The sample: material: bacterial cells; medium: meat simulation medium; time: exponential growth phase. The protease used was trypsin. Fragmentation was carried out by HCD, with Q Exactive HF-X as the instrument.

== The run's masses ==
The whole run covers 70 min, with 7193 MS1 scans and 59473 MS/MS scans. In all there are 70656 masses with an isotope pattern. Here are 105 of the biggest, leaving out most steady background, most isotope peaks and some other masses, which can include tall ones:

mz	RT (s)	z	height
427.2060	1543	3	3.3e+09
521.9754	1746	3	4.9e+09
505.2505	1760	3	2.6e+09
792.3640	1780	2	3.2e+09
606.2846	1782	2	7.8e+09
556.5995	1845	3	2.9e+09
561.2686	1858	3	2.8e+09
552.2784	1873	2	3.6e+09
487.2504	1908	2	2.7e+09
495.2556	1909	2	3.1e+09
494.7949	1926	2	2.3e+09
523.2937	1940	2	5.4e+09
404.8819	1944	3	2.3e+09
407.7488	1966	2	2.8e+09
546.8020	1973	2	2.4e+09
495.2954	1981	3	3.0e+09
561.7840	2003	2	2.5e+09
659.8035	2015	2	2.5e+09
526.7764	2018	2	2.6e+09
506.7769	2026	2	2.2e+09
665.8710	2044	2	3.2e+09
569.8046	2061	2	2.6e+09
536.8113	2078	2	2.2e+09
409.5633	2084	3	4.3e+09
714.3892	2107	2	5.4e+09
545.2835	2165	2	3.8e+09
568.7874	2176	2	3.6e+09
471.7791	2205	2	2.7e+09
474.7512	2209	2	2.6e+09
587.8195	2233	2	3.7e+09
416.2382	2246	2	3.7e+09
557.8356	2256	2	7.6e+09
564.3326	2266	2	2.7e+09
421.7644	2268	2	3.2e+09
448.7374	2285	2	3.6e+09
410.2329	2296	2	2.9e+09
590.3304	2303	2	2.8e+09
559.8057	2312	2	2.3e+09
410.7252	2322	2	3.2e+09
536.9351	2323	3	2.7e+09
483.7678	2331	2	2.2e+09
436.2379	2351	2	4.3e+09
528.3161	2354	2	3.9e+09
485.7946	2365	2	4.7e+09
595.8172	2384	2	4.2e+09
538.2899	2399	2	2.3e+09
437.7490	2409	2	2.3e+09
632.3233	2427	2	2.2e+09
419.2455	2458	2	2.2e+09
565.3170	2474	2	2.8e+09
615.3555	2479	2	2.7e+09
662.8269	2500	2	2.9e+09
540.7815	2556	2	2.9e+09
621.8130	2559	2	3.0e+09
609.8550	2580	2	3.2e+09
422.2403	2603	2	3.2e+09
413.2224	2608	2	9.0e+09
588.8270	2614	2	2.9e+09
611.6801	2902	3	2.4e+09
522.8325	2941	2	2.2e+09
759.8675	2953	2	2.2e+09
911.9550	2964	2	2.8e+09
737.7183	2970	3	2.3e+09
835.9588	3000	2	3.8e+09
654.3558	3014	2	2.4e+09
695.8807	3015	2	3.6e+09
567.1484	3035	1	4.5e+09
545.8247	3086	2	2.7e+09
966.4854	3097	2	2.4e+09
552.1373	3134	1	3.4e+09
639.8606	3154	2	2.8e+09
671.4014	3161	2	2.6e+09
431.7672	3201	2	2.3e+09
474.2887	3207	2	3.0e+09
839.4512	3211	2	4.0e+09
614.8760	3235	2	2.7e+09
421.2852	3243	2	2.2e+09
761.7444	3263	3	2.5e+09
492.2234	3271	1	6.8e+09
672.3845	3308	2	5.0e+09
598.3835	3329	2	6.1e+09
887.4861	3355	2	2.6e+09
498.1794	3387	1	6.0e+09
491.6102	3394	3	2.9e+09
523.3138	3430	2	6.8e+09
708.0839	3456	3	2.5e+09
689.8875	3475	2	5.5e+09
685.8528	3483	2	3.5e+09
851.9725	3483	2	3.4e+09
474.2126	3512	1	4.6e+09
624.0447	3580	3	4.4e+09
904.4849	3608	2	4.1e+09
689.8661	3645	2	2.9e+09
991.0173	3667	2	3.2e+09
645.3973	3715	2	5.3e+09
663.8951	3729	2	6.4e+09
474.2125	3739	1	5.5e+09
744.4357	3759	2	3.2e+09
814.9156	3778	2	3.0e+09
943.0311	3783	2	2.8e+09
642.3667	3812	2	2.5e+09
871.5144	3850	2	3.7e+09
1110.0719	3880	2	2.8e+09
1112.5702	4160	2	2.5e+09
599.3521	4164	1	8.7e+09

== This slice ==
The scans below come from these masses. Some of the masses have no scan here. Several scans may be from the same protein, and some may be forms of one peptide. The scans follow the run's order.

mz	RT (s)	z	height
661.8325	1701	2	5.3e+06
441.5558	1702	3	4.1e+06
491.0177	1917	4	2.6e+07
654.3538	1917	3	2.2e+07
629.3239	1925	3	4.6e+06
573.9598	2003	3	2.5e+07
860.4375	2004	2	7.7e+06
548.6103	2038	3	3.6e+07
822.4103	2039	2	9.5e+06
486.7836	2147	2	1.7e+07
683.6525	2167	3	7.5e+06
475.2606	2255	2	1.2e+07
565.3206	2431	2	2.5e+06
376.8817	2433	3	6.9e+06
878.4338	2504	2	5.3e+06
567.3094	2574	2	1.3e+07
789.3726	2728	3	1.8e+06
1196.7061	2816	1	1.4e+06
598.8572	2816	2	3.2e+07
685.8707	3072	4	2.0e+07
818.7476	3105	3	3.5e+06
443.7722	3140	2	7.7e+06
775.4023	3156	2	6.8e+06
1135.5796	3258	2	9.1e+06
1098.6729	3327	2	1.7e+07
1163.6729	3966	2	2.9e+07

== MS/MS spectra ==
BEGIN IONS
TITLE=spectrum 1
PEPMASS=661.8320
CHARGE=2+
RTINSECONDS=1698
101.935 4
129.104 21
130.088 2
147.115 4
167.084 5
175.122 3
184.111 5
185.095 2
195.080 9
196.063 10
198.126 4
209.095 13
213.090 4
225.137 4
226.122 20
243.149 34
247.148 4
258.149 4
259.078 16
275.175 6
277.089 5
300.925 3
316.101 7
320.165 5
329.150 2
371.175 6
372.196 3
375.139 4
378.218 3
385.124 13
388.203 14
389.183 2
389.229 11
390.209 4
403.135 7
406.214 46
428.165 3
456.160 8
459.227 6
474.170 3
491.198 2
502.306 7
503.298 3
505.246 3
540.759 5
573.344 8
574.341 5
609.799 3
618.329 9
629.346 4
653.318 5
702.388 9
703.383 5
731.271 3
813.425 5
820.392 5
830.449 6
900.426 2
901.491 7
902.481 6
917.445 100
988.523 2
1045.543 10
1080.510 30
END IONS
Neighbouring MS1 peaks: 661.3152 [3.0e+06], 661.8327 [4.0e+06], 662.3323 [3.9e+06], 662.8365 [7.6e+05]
Peak assignments:
mz,ion
917.445,y9
406.214,b3
243.149,b2
1080.510,y10
226.122,b2-NH3
388.203,b3-H2O
618.329,y6
459.227,y9^2
540.759,y10^2
167.084,internal PS-H2O
653.318,precursor-NH3^2
820.392,y8
225.137,b2-H2O
258.149,internal LSG
175.122,y1
505.246,y5
378.218,a3
389.183,b3-NH3
900.426,y9-NH3
185.095,internal PS
Best match: NKYPSDLSGGER
P(correct): 99%
Apparently also in the isolation window: EM[+15.9949]GSAQEALNQK, 2+, precursor 661.32. Ions: y1 147.115, y2 275.175, b2 277.089, y4 502.306, y5 573.344, y6 702.388, y7 830.449, y8 901.491, y9 988.523, y10 1045.543

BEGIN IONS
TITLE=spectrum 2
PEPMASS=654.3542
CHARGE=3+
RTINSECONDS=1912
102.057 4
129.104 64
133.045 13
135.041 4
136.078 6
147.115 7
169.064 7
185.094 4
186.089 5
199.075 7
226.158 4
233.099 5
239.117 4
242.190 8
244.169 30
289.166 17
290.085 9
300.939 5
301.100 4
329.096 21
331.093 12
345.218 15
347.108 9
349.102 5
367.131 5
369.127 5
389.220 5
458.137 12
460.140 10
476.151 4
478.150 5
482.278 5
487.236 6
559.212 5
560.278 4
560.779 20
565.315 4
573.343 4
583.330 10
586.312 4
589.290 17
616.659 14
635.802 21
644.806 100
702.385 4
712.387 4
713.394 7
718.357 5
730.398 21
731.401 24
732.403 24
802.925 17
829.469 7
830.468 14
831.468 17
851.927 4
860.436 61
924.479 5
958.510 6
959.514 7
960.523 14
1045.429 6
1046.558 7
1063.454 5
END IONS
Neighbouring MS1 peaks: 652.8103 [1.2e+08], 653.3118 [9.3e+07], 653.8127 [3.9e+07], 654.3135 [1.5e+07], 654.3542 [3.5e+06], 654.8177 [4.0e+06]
Peak assignments:
mz,ion
860.436,y15^2
802.925,y14^2
289.166,y2
616.659,y16^3
242.190,b2
136.078,imm. Y
924.479,y16^2
482.278,b9-H2O^2
718.357,y6
851.927,y15-NH3^2
Best match: LKDGTVRPNYVQVSDNR
P(correct): 90%

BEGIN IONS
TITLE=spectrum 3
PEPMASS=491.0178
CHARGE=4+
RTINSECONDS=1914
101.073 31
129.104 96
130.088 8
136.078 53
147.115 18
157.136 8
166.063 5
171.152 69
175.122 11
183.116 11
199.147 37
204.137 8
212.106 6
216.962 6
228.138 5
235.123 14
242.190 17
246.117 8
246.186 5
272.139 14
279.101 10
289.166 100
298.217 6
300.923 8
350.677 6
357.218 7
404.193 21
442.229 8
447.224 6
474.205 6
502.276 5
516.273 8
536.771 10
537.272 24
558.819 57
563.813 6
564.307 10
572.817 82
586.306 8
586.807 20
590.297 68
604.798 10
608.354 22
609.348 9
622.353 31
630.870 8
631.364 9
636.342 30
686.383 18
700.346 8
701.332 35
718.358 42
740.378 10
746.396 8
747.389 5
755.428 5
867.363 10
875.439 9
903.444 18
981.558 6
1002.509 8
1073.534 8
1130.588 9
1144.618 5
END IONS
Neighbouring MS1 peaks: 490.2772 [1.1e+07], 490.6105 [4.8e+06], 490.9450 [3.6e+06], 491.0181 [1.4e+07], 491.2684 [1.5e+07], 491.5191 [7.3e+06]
Same neutral mass as scan 2, in a different charge state and at about the same time. Recurring here: scan 2's b2, y2 and y6.
Peak assignments:
mz,ion
289.166,y2
572.817,b10^2
590.297,y5
136.078,imm. Y
718.358,y6
701.332,y6-NH3
101.073,imm. Q
622.353,b11^2
404.193,y3
686.383,b12^2
242.190,b2
272.139,y2-NH3
175.122,y1
564.307,b10-NH3^2
246.117,y4^2
700.346,y6-H2O
357.218,b3
350.677,y6-H2O^2
474.205,y4-NH3
212.106,internal PN
981.558,b9
563.813,b10-H2O^2
1144.618,b10
228.138,internal VQ
Best match: LKDGTVRPNYVQVSDNR
P(correct): 99%

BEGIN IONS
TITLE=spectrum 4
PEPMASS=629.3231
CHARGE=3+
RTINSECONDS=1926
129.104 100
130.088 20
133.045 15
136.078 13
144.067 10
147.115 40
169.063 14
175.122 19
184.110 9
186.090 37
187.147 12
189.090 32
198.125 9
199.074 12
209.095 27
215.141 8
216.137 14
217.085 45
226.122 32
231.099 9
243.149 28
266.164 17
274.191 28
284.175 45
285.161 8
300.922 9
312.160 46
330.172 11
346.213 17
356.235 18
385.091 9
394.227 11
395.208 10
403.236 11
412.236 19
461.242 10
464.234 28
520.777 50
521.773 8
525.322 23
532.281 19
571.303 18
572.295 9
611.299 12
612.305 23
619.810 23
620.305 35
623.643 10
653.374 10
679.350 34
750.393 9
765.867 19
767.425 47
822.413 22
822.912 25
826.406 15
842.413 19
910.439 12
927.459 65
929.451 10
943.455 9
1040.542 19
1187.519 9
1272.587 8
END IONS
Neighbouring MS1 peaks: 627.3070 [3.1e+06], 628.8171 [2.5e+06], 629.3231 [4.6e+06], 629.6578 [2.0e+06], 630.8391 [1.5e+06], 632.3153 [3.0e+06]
Peak assignments:
mz,ion
129.104,y1-H2O
147.115,y1
679.350,y6
226.122,b2-NH3
243.149,b2
822.912,y14^2 isotope
822.413,y14^2
130.088,y1-NH3
765.867,y13^2
532.281,y5
842.413,y7
356.235,b3
346.213,y3
136.078,imm. Y
461.242,y4
623.643,precursor-NH3^3
943.455,y8
Best match: NKITNKDETYFADAQK
P(correct): 99%

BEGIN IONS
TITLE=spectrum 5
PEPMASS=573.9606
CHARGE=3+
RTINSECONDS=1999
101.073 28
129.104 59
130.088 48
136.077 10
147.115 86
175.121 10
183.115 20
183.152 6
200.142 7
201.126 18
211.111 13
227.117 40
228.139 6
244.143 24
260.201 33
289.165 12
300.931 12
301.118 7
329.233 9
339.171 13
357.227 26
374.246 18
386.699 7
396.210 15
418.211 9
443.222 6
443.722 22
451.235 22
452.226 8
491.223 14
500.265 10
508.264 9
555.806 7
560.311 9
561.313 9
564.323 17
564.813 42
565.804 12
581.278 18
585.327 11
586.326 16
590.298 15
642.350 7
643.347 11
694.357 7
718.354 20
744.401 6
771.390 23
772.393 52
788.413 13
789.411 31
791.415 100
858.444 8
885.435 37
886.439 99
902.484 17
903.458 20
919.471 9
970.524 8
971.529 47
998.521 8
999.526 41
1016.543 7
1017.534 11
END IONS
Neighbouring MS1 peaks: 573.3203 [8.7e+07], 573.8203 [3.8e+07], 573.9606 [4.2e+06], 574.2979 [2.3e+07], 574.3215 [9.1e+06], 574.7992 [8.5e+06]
Against scan 3, this peptide measures about 241.18 Da lighter. Recurring here: that scan's y1, y2, y5 and y6. Moved by the same mass, divided by the ion's charge: that scan's b10^2 to 452.226 (b8^2 here).
Peak assignments:
mz,ion
885.435,b8-H2O
101.073,imm. Q
718.354,y6
590.298,y5
491.223,y4
289.165,y2
175.121,y1
136.077,imm. Y
452.226,b8^2
443.222,b8-H2O^2
Best match: DGTVRPNYVQVSDNR
P(correct): 90%
Apparently also in the isolation window: SRIPMGENLK, 2+, precursor 572.82. Ions: y1 147.115, b2 244.143, y2 260.201, b3 357.227, y3 374.246, y5 560.311, b5 585.327, b6 642.350, b7 771.390, y7 788.413, b9 998.521

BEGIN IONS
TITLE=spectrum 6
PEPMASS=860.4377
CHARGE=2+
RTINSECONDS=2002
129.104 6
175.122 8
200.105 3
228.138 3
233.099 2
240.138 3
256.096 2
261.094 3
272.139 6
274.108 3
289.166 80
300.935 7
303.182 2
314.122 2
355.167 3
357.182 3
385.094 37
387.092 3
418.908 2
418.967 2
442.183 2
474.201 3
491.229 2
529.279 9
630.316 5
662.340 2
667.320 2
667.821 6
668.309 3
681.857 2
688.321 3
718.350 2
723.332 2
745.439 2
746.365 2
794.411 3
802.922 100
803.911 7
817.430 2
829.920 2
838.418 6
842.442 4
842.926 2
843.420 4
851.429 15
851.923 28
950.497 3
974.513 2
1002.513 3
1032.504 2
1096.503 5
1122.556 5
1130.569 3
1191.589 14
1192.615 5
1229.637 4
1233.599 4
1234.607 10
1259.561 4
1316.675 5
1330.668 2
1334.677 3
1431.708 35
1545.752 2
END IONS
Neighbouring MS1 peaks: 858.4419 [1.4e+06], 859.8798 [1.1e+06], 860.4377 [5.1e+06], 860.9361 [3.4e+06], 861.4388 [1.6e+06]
Same neutral mass as scan 5, in a different charge state and at about the same time. Shared peaks include scan 5's y1, y2, y4 and y6.
Peak assignments:
mz,ion
802.922,y14^2
289.166,y2
1431.708,b13
851.923,precursor-NH3^2
851.429,precursor-H2O^2
1191.589,y10
529.279,b5
175.122,y1
272.139,y2-NH3
1316.675,b12
1229.637,b11
794.411,y14-NH3^2
1130.569,b10
274.108,b3
228.138,internal VQ
355.167,b4-H2O
1002.513,b9
474.201,y4-NH3
817.430,y7
256.096,b3-H2O
1545.752,b14
1330.668,y11-NH3
718.350,y6
491.229,y4
974.513,a9
Best match: DGTVRPNYVQVSDNR
P(correct): 99%

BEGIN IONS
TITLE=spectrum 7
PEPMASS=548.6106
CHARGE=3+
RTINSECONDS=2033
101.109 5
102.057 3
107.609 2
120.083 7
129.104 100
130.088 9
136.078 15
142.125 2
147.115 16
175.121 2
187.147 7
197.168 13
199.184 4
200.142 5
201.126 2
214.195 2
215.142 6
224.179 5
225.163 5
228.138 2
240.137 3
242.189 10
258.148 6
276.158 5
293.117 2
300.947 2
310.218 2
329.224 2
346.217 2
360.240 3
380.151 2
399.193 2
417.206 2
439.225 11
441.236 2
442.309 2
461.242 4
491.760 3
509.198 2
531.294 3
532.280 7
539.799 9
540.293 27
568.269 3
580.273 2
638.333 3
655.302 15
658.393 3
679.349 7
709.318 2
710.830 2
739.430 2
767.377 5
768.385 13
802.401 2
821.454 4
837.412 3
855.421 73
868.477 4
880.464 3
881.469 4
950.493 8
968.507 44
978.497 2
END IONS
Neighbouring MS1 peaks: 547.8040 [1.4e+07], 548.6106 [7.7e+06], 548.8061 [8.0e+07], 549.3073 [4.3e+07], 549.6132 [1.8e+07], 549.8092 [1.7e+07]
Against scan 4, the neutral mass is about 242.14 Da lighter. Recurring here: scan 4's y1, y3, y4, y5 and y6.
Peak assignments:
mz,ion
129.104,y1-H2O
147.115,y1
136.078,imm. Y
130.088,y1-NH3
120.083,imm. F
187.147,a2
532.280,y5
679.349,y6
215.142,b2
258.148,y2-NH3
101.109,imm. K
461.242,y4
102.057,imm. E
346.217,y3
802.401,b7
Best match: ITNKDETYFADAQK
P(correct): 90%
Apparently also in the isolation window: KLSISEYEK, 2+, precursor 548.81. Ions: b2 242.189, y2 276.158, b3 329.224, y3 439.225, b4 442.309, y4 568.269, y5 655.302, y6 768.385, b7 821.454, y7 855.421, b8 950.493, y8 968.507

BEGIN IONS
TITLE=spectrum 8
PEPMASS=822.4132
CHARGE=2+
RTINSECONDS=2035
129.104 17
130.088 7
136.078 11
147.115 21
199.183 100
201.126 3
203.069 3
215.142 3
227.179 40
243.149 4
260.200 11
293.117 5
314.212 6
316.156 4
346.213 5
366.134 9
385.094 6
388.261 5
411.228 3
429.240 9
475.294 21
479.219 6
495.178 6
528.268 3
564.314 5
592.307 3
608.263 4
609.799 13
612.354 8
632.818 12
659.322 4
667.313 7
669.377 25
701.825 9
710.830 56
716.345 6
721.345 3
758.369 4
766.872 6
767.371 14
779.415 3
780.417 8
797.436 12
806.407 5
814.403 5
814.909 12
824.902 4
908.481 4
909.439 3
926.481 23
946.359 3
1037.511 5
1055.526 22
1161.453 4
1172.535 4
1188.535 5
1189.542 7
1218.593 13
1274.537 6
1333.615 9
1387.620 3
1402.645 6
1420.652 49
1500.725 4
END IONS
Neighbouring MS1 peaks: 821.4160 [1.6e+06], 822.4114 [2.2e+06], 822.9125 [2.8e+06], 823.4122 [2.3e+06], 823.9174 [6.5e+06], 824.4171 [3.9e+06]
Same neutral mass as scan 7, at another charge and at about the same time. Recurring here: that scan's b2, y1 and y3.
Peak assignments:
mz,ion
147.115,y1
136.078,imm. Y
130.088,y1-NH3
346.213,y3
215.142,b2
Best match: ITNKDETYFADAQK
P(correct): 60%
Not ruled out: other 40%

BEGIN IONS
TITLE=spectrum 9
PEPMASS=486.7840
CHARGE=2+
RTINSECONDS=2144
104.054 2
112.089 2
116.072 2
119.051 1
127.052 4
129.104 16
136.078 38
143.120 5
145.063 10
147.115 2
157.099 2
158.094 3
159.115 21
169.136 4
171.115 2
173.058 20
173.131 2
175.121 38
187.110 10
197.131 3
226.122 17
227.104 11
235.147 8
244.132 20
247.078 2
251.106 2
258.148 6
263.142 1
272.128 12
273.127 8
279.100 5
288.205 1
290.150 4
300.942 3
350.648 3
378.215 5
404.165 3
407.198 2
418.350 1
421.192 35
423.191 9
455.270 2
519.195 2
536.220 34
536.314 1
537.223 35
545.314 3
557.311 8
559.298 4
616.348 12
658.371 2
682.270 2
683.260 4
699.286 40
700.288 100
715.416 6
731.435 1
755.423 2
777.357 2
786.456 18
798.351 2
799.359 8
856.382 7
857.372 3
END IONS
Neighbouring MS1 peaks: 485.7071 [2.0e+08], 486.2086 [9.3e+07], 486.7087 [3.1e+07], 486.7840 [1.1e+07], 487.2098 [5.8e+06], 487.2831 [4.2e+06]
Peak assignments:
mz,ion
175.121,y1
159.115,a2
786.456,y7
616.348,y5
187.110,b2
258.148,b3
715.416,y6
158.094,y1-NH3
545.314,y4
112.089,imm. R-NH3
288.205,y2
Best match: SVAVAQELR
P(correct): 99%

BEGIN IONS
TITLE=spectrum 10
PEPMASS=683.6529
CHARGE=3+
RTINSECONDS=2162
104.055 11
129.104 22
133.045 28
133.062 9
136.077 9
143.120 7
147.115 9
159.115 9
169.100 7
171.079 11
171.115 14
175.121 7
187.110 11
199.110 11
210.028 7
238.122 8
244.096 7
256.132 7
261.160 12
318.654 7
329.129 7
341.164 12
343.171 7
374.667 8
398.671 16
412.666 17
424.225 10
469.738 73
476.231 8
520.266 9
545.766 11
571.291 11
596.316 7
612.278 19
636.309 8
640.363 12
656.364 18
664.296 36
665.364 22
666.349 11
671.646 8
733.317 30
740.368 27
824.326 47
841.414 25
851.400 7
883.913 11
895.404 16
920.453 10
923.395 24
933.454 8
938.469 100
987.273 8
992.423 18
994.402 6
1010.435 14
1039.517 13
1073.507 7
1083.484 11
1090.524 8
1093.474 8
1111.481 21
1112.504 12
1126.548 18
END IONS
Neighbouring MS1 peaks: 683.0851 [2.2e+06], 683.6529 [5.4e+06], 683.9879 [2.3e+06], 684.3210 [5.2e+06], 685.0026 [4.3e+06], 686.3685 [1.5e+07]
Peak assignments:
mz,ion
938.469,y9
469.738,y9^2
824.326,b7
664.296,b6
133.045,imm. C(cam)
740.368,y7
841.414,y8
923.395,b8
129.104,y1-H2O
1111.481,b10
1126.548,y11
992.423,b9-H2O
412.666,b7^2
895.404,a8
171.115,internal TP-CO
1010.435,b9
1039.517,y10
261.160,y2
1083.484,a10
187.110,internal VS
199.110,internal TP
104.055,imm. M
920.453,y9-H2O
424.225,y3
159.115,internal VS-CO
147.115,y1
520.266,y10^2
136.077,imm. Y
238.122,internal PTG-H2O
476.231,b4
1093.474,b10-H2O
169.100,internal VS-H2O
256.132,internal PTG
596.316,y5
Best match: FRGDGMC[+57.0215]VSTPTGSTAYNK
P(correct): 99%

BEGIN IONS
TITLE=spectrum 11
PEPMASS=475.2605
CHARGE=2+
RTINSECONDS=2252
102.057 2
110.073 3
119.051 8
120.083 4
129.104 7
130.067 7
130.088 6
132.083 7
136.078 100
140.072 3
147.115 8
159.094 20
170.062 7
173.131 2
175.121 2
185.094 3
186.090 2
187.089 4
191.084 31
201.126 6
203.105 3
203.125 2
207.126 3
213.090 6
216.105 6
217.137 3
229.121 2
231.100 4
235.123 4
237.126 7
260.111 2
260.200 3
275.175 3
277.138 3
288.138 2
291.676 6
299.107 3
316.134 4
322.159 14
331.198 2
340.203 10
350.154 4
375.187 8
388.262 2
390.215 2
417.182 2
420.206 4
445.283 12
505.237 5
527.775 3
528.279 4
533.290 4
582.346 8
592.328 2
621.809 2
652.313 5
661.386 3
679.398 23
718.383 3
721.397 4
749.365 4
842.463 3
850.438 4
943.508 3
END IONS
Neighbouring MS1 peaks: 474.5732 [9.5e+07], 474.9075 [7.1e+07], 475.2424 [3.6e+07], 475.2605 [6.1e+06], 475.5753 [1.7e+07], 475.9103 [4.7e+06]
Peak assignments:
mz,ion
147.115,y1
129.104,y1-H2O
201.126,a2
130.088,y1-NH3
721.397,y7
850.438,y8
120.083,imm. F
275.175,y3
388.262,y4
102.057,imm. E
229.121,b2
Best match: VEDAFIGAK
P(correct): 90%
Apparently also in the isolation window: YWETYPHGQLK, 3+, precursor 474.57. Ions: y2 260.200, b2 350.154, y4 445.283, y5 582.346, y6 679.398, y7 842.463, y8 943.508

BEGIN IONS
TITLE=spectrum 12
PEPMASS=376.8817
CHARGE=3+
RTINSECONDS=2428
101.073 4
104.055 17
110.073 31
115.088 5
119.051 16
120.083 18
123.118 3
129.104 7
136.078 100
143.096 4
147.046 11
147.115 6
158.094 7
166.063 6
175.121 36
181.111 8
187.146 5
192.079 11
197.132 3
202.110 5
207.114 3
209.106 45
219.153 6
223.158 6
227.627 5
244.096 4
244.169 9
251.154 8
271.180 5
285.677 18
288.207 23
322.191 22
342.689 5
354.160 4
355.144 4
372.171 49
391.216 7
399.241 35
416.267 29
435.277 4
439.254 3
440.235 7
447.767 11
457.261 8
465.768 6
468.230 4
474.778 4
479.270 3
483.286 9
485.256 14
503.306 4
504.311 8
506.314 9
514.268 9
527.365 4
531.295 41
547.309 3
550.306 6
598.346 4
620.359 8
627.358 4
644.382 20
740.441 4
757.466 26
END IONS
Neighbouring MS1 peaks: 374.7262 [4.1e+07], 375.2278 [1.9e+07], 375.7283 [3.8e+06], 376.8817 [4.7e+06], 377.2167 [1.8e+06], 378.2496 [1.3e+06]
Peak assignments:
mz,ion
136.078,imm. Y
372.171,b3
209.106,internal AH
531.295,y4
175.121,y1
399.241,y3-NH3
110.073,imm. H
416.267,y3
757.466,y6
288.207,y2
322.191,internal AHL
644.382,y5
485.256,b4
447.767,y7^2
483.286,y8^2
514.268,y4-NH3
251.154,internal HL
181.111,internal AH-CO
457.261,a4
158.094,y1-NH3
223.158,internal HL-CO
271.180,y2-NH3
354.160,b3-H2O
435.277,internal AHLL
740.441,y6-NH3
244.096,internal DQ
474.778,y8-NH3^2
598.346,b5
627.358,y5-NH3
101.073,imm. Q
207.114,a2
439.254,y7-NH3^2
479.270,internal HLLD
Best match: YAHLLDQIR
P(correct): 99%

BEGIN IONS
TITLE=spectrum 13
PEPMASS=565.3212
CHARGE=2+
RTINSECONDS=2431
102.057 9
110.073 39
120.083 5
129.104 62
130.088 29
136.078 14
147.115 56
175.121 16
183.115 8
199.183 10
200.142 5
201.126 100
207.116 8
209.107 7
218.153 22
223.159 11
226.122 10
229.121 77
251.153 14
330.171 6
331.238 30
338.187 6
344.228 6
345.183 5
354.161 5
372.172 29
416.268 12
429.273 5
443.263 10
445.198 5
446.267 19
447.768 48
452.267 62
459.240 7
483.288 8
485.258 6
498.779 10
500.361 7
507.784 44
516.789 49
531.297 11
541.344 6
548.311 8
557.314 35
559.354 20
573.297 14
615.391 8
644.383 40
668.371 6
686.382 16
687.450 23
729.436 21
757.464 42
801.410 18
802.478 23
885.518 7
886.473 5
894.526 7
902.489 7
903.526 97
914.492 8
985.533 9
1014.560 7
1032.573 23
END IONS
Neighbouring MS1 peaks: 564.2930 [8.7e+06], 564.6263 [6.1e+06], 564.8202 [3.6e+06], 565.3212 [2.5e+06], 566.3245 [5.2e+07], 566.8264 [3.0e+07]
Peak assignments:
mz,ion
447.768,y7^2
757.464,y6
644.383,y5
110.073,imm. H
372.172,b3
175.121,y1
136.078,imm. Y
416.268,y3
531.297,y4
483.288,y8^2
207.116,a2
894.526,y7
485.258,b4
354.161,b3-H2O
Best match: YAHLLDQIR with an M+1 precursor
P(correct): 99%

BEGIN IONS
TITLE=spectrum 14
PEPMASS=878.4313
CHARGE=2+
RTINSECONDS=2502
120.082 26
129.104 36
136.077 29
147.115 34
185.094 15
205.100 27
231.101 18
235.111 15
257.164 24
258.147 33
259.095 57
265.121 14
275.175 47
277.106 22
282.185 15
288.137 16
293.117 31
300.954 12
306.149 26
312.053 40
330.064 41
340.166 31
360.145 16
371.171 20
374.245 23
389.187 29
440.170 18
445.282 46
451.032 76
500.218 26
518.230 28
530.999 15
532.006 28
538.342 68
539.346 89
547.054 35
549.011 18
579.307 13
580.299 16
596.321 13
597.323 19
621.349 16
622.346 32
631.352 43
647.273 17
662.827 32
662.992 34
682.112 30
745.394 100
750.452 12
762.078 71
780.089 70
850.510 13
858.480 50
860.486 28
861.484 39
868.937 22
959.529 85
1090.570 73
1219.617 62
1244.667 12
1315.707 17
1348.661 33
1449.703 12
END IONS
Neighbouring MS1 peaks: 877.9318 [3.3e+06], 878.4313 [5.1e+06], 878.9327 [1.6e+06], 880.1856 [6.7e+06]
Peak assignments:
mz,ion
745.394,y7
959.529,y9
1090.570,y10
1219.617,y11
858.480,y8
275.175,y2
445.282,y4
631.352,y6
129.104,y1-H2O
147.115,y1
258.147,y2-NH3
1348.661,y12
389.187,b4-H2O
518.230,b5-H2O
205.100,b2
120.082,imm. F
306.149,b3
257.164,y2-H2O
374.245,y3
647.273,b6-H2O
360.145,internal TEE
288.137,b3-H2O
1449.703,y13
Best match: FGTTEEMTINGEAVQK with an M+1 precursor
P(correct): 99%

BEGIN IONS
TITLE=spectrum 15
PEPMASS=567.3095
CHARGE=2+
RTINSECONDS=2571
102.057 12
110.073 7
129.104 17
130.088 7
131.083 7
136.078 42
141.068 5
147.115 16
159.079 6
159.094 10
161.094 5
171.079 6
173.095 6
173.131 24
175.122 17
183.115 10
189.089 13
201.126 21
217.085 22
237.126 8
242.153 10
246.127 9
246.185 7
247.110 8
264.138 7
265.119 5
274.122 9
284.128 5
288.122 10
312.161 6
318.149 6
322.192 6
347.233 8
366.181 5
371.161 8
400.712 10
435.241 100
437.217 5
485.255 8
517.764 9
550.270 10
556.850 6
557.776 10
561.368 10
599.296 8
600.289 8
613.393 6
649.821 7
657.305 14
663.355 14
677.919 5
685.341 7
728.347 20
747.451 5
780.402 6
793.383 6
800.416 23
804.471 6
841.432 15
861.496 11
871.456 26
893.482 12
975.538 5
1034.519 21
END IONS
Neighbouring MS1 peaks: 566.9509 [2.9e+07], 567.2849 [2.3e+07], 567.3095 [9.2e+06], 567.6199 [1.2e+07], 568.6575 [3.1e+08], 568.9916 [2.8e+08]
Peak assignments:
mz,ion
129.104,y1-H2O
147.115,y1
861.496,y8
159.094,imm. W
561.368,y5
347.233,y3
130.088,y1-NH3
131.083,a2
246.185,y2
804.471,y7
159.079,b2
975.538,y9
141.068,b2-H2O
747.451,y6
Best match: GTNGGWTLTVK
P(correct): 90%
Apparently also in the isolation window: QYLAGDFYR, 2+, precursor 566.78. Ions: y1 175.122, y3 485.255, y4 600.289, y5 657.305, y6 728.347, y7 841.432

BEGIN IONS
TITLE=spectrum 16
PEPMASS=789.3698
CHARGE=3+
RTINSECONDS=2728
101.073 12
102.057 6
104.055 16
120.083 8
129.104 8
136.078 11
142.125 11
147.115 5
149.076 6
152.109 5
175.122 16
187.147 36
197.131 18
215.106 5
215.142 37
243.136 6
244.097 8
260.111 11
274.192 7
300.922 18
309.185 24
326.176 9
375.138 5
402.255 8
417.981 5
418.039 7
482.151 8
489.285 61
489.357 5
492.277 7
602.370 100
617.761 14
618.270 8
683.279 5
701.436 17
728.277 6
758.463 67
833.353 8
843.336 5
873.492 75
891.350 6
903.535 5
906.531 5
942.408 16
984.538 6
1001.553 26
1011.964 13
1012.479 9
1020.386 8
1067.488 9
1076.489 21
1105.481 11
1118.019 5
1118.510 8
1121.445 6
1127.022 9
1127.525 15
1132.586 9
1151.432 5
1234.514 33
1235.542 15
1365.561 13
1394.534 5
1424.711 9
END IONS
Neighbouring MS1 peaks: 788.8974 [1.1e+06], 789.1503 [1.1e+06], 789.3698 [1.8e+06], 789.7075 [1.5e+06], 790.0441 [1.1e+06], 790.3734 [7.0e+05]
Peak assignments:
mz,ion
602.370,y5
873.492,y8
758.463,y7
489.285,y4
215.142,b2
187.147,a2
1234.514,b10
1001.553,y9
1076.489,y18^2
197.131,b2-H2O
701.436,y6
175.122,y1
942.408,b8
104.055,imm. M
1127.525,y19^2 isotope
617.761,b10^2
1011.964,y17^2
1365.561,b11
101.073,imm. Q
1105.481,b9
136.078,imm. Y
260.111,internal MQ
326.176,b3-H2O
1067.488,y18-H2O^2
1424.711,y12
1132.586,y10
1127.022,y19^2
244.097,internal QD
402.255,y3
1118.510,y19-NH3^2
833.353,b14^2
492.277,y9-H2O^2
274.192,y2
102.057,imm. E
984.538,y9-NH3
375.138,internal MQD
683.279,b11^2
1118.019,y19-H2O^2
843.336,b7
Best match: LTESC[+57.0215]DHVYEMQDGVLSQVR
P(correct): 90%

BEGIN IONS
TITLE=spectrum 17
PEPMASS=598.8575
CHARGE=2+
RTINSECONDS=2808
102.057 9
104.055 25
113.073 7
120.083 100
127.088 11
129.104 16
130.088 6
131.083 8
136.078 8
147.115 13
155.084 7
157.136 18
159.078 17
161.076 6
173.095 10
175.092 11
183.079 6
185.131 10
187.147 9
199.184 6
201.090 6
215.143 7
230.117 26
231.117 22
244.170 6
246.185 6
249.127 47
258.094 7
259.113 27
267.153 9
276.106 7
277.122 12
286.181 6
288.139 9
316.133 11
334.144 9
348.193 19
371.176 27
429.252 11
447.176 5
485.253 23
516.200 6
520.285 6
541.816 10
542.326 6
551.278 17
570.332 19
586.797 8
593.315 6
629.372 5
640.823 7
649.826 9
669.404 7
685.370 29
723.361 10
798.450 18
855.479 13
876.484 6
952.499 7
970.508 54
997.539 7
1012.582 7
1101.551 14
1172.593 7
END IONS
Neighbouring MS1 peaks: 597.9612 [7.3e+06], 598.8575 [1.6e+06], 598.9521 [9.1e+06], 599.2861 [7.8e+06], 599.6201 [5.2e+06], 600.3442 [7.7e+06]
Peak assignments:
mz,ion
570.332,y6
798.450,y8
157.136,a2
129.104,y1-H2O
147.115,y1
185.131,b2
102.057,imm. E
1012.582,y10
669.404,y7
244.170,y2
130.088,y1-NH3
286.181,b3
Best match: AITLEVPGATPK
P(correct): 90%

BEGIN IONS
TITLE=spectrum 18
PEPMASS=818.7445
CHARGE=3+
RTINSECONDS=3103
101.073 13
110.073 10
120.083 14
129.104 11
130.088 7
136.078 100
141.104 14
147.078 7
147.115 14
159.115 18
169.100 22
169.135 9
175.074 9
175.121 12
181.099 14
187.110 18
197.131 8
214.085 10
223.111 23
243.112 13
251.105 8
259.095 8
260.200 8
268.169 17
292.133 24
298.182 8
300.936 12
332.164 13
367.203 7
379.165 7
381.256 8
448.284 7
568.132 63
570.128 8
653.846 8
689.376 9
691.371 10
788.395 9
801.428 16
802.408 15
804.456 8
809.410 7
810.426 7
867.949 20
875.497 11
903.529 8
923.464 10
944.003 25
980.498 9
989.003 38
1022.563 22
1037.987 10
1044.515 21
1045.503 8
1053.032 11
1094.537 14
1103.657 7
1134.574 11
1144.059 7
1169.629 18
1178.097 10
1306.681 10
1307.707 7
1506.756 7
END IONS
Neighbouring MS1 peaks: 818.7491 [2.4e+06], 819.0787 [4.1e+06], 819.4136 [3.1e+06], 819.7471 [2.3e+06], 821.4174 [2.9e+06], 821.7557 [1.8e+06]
Peak assignments:
mz,ion
136.078,imm. Y
989.003,y17^2
292.133,internal YQ
223.111,internal SY-CO
1022.563,y9
169.100,b2-H2O
1044.515,y18-NH3^2
867.949,y15^2
187.110,b2
159.115,a2
1169.629,y10
120.083,imm. F
147.115,y1
101.073,imm. Q
332.164,b3-H2O
243.112,internal QN
1134.574,y19^2
1053.032,y18^2
875.497,y8
129.104,y1-H2O
110.073,imm. H
923.464,y16-NH3^2
691.371,y6
980.498,y17-NH3^2
689.376,y12^2
251.105,internal SY
259.095,internal EE
804.456,y7
260.200,y2
653.846,y11^2
379.165,internal SYQ
448.284,y4
130.088,y1-NH3
809.410,y14-H2O^2
Best match: VSYQNQVEEAHFFALNESTLK
P(correct): 99%

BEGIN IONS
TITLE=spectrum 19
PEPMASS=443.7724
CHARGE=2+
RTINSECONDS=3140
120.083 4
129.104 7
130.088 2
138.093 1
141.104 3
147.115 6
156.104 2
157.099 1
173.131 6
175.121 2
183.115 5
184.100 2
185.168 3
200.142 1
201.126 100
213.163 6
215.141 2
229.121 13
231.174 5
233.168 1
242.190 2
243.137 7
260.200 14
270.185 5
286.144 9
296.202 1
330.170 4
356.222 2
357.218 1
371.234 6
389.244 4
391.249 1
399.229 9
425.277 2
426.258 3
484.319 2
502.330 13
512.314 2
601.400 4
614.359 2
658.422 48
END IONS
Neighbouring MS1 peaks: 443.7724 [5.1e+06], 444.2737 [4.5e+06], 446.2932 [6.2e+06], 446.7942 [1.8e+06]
Peak assignments:
mz,ion
201.126,a2
658.422,y6
260.200,y2
229.121,b2
502.330,y4
399.229,internal GVLE
286.144,b3
243.137,internal LE
129.104,y1-H2O
371.234,y3-H2O
213.163,internal VL
147.115,y1
270.185,internal LGV
389.244,y3
601.400,y5
185.168,internal VL-CO
484.319,y4-H2O
130.088,y1-NH3
242.190,y2-H2O
356.222,internal LEL
215.141,internal LE-CO
157.099,internal GV
Best match: DLGVLELK
P(correct): 99%

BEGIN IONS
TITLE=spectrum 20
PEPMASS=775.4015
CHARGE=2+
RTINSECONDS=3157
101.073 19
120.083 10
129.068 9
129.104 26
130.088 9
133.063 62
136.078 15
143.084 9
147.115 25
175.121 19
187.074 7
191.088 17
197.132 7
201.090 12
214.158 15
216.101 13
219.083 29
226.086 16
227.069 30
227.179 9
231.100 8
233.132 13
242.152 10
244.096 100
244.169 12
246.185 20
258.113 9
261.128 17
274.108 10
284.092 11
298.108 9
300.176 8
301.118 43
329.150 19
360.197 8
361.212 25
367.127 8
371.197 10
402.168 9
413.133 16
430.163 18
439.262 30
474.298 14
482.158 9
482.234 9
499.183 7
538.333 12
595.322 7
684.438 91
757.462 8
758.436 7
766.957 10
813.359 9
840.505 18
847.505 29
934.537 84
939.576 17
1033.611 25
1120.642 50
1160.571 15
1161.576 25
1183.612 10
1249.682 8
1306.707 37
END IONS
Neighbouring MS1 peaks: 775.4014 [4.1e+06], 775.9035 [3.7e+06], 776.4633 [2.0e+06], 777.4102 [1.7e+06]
Peak assignments:
mz,ion
244.096,b2
684.438,y6
934.537,y8
1120.642,y10
301.118,b3
1306.707,y12
439.262,internal PLLD
227.069,b2-NH3
847.505,y7
129.104,y1-H2O
361.212,y3
1033.611,y9
147.115,y1
246.185,y2
101.073,imm. Q
430.163,b4
261.128,internal YP
413.133,b4-NH3
226.086,b2-H2O
136.078,imm. Y
474.298,y4
216.101,a2
233.132,internal YP-CO
538.333,internal PLLDV
284.092,b3-NH3
274.108,internal GES
227.179,internal LL
402.168,a4
130.088,y1-NH3
1249.682,y11
187.074,internal GE
499.183,b5-H2O
Best match: DQGESVSYPLLDVK
P(correct): 99%

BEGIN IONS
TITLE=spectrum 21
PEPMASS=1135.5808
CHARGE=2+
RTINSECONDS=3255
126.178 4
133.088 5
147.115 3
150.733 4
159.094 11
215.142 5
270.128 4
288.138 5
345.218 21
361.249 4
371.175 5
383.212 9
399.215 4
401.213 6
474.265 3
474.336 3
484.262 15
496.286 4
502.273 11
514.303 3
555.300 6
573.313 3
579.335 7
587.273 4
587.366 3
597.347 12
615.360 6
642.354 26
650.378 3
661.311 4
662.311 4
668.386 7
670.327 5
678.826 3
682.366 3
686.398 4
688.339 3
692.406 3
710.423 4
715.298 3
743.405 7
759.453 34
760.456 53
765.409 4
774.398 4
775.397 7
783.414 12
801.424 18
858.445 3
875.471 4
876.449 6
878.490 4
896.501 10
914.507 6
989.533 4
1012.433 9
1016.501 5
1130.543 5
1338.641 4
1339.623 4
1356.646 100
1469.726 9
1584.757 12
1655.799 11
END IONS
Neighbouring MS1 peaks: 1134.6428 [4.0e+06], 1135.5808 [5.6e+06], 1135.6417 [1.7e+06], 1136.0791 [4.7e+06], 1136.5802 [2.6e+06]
Peak assignments:
mz,ion
1356.646,y13
642.354,y6
345.218,y3
801.424,b7
484.262,b4-H2O
783.414,b7-H2O
597.347,b5-H2O
1584.757,y15
1655.799,y16
159.094,imm. W
502.273,b4
896.501,b8-H2O
383.212,b3-H2O
1469.726,y14
743.405,y7
668.386,b6-H2O
615.360,b5
914.507,b8
288.138,internal TW
1016.501,y10
215.142,b2
1130.543,y11
1339.623,y13-NH3
1338.641,y13-H2O
270.128,internal TW-H2O
686.398,b6
474.265,y4
678.826,y13^2
147.115,y1
587.366,a5
Best match: LTWTLADIPENGSETPAEPTK
P(correct): 99%

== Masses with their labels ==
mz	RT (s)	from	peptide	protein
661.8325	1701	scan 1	NKYPSDLSGGER	Putative hemin import ATP-binding protein HrtA (A0A2R8A180)
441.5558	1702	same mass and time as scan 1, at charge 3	NKYPSDLSGGER	Putative hemin import ATP-binding protein HrtA (A0A2R8A180)
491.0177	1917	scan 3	LKDGTVRPNYVQVSDNR	WxL domain-containing protein (A0A2R8A4H6)
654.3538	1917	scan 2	LKDGTVRPNYVQVSDNR	WxL domain-containing protein (A0A2R8A4H6)
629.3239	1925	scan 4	NKITNKDETYFADAQK	WxL domain-containing protein (A0A2R8A4H6)
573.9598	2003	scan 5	DGTVRPNYVQVSDNR	WxL domain-containing protein (A0A2R8A4H6)
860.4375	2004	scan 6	DGTVRPNYVQVSDNR	WxL domain-containing protein (A0A2R8A4H6)
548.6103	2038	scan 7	ITNKDETYFADAQK	WxL domain-containing protein (A0A2R8A4H6)
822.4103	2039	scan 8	ITNKDETYFADAQK (uncertain)	WxL domain-containing protein (A0A2R8A4H6), if the peptide is right
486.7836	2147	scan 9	SVAVAQELR	nadK
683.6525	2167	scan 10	FRGDGMC[+57.0215]VSTPTGSTAYNK	nadK
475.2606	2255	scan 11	VEDAFIGAK	nadK
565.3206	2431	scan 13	YAHLLDQIR with an M+1 precursor	nadK
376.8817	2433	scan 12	YAHLLDQIR	nadK
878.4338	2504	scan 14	FGTTEEMTINGEAVQK with an M+1 precursor	WxL domain-containing protein (A0A2R8A4H6)
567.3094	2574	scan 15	GTNGGWTLTVK	WxL domain-containing protein (A0A2R8A4H6)
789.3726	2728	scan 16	LTESC[+57.0215]DHVYEMQDGVLSQVR	Putative hemin import ATP-binding protein HrtA (A0A2R8A180)
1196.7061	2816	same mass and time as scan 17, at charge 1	AITLEVPGATPK	WxL domain-containing protein (A0A2R8A4H6)
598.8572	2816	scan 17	AITLEVPGATPK	WxL domain-containing protein (A0A2R8A4H6)
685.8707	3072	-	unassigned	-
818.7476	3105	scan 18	VSYQNQVEEAHFFALNESTLK	nadK
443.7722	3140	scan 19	DLGVLELK	Putative hemin import ATP-binding protein HrtA (A0A2R8A180)
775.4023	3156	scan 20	DQGESVSYPLLDVK	nadK
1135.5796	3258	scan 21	LTWTLADIPENGSETPAEPTK	WxL domain-containing protein (A0A2R8A4H6)
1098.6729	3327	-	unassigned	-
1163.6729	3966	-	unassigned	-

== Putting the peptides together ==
- Scans 1, 16 and 19: 3 peptides of Putative hemin import ATP-binding protein HrtA (CKN69_12010, A0A2R8A180). These scans cover residues 128-147 and 204-223 of its 223 residues.
- Scans 2, 3, 4, 5, 6, 7, 14, 15, 17 and 21: 8 peptides of WxL domain-containing protein (CKN69_03075, A0A2R8A4H6). These scans cover residues 92-135, 204-219, 222-233 and 242-262 of its 262 residues. Scan 8 may belong here too.
- Scans 9, 10, 11, 12, 13, 18 and 20: 6 peptides of NAD kinase (nadK, A0A2R7ZZC7). These scans cover residues 13-21, 55-63, 93-127, 147-165 and 257-265 of its 270 residues.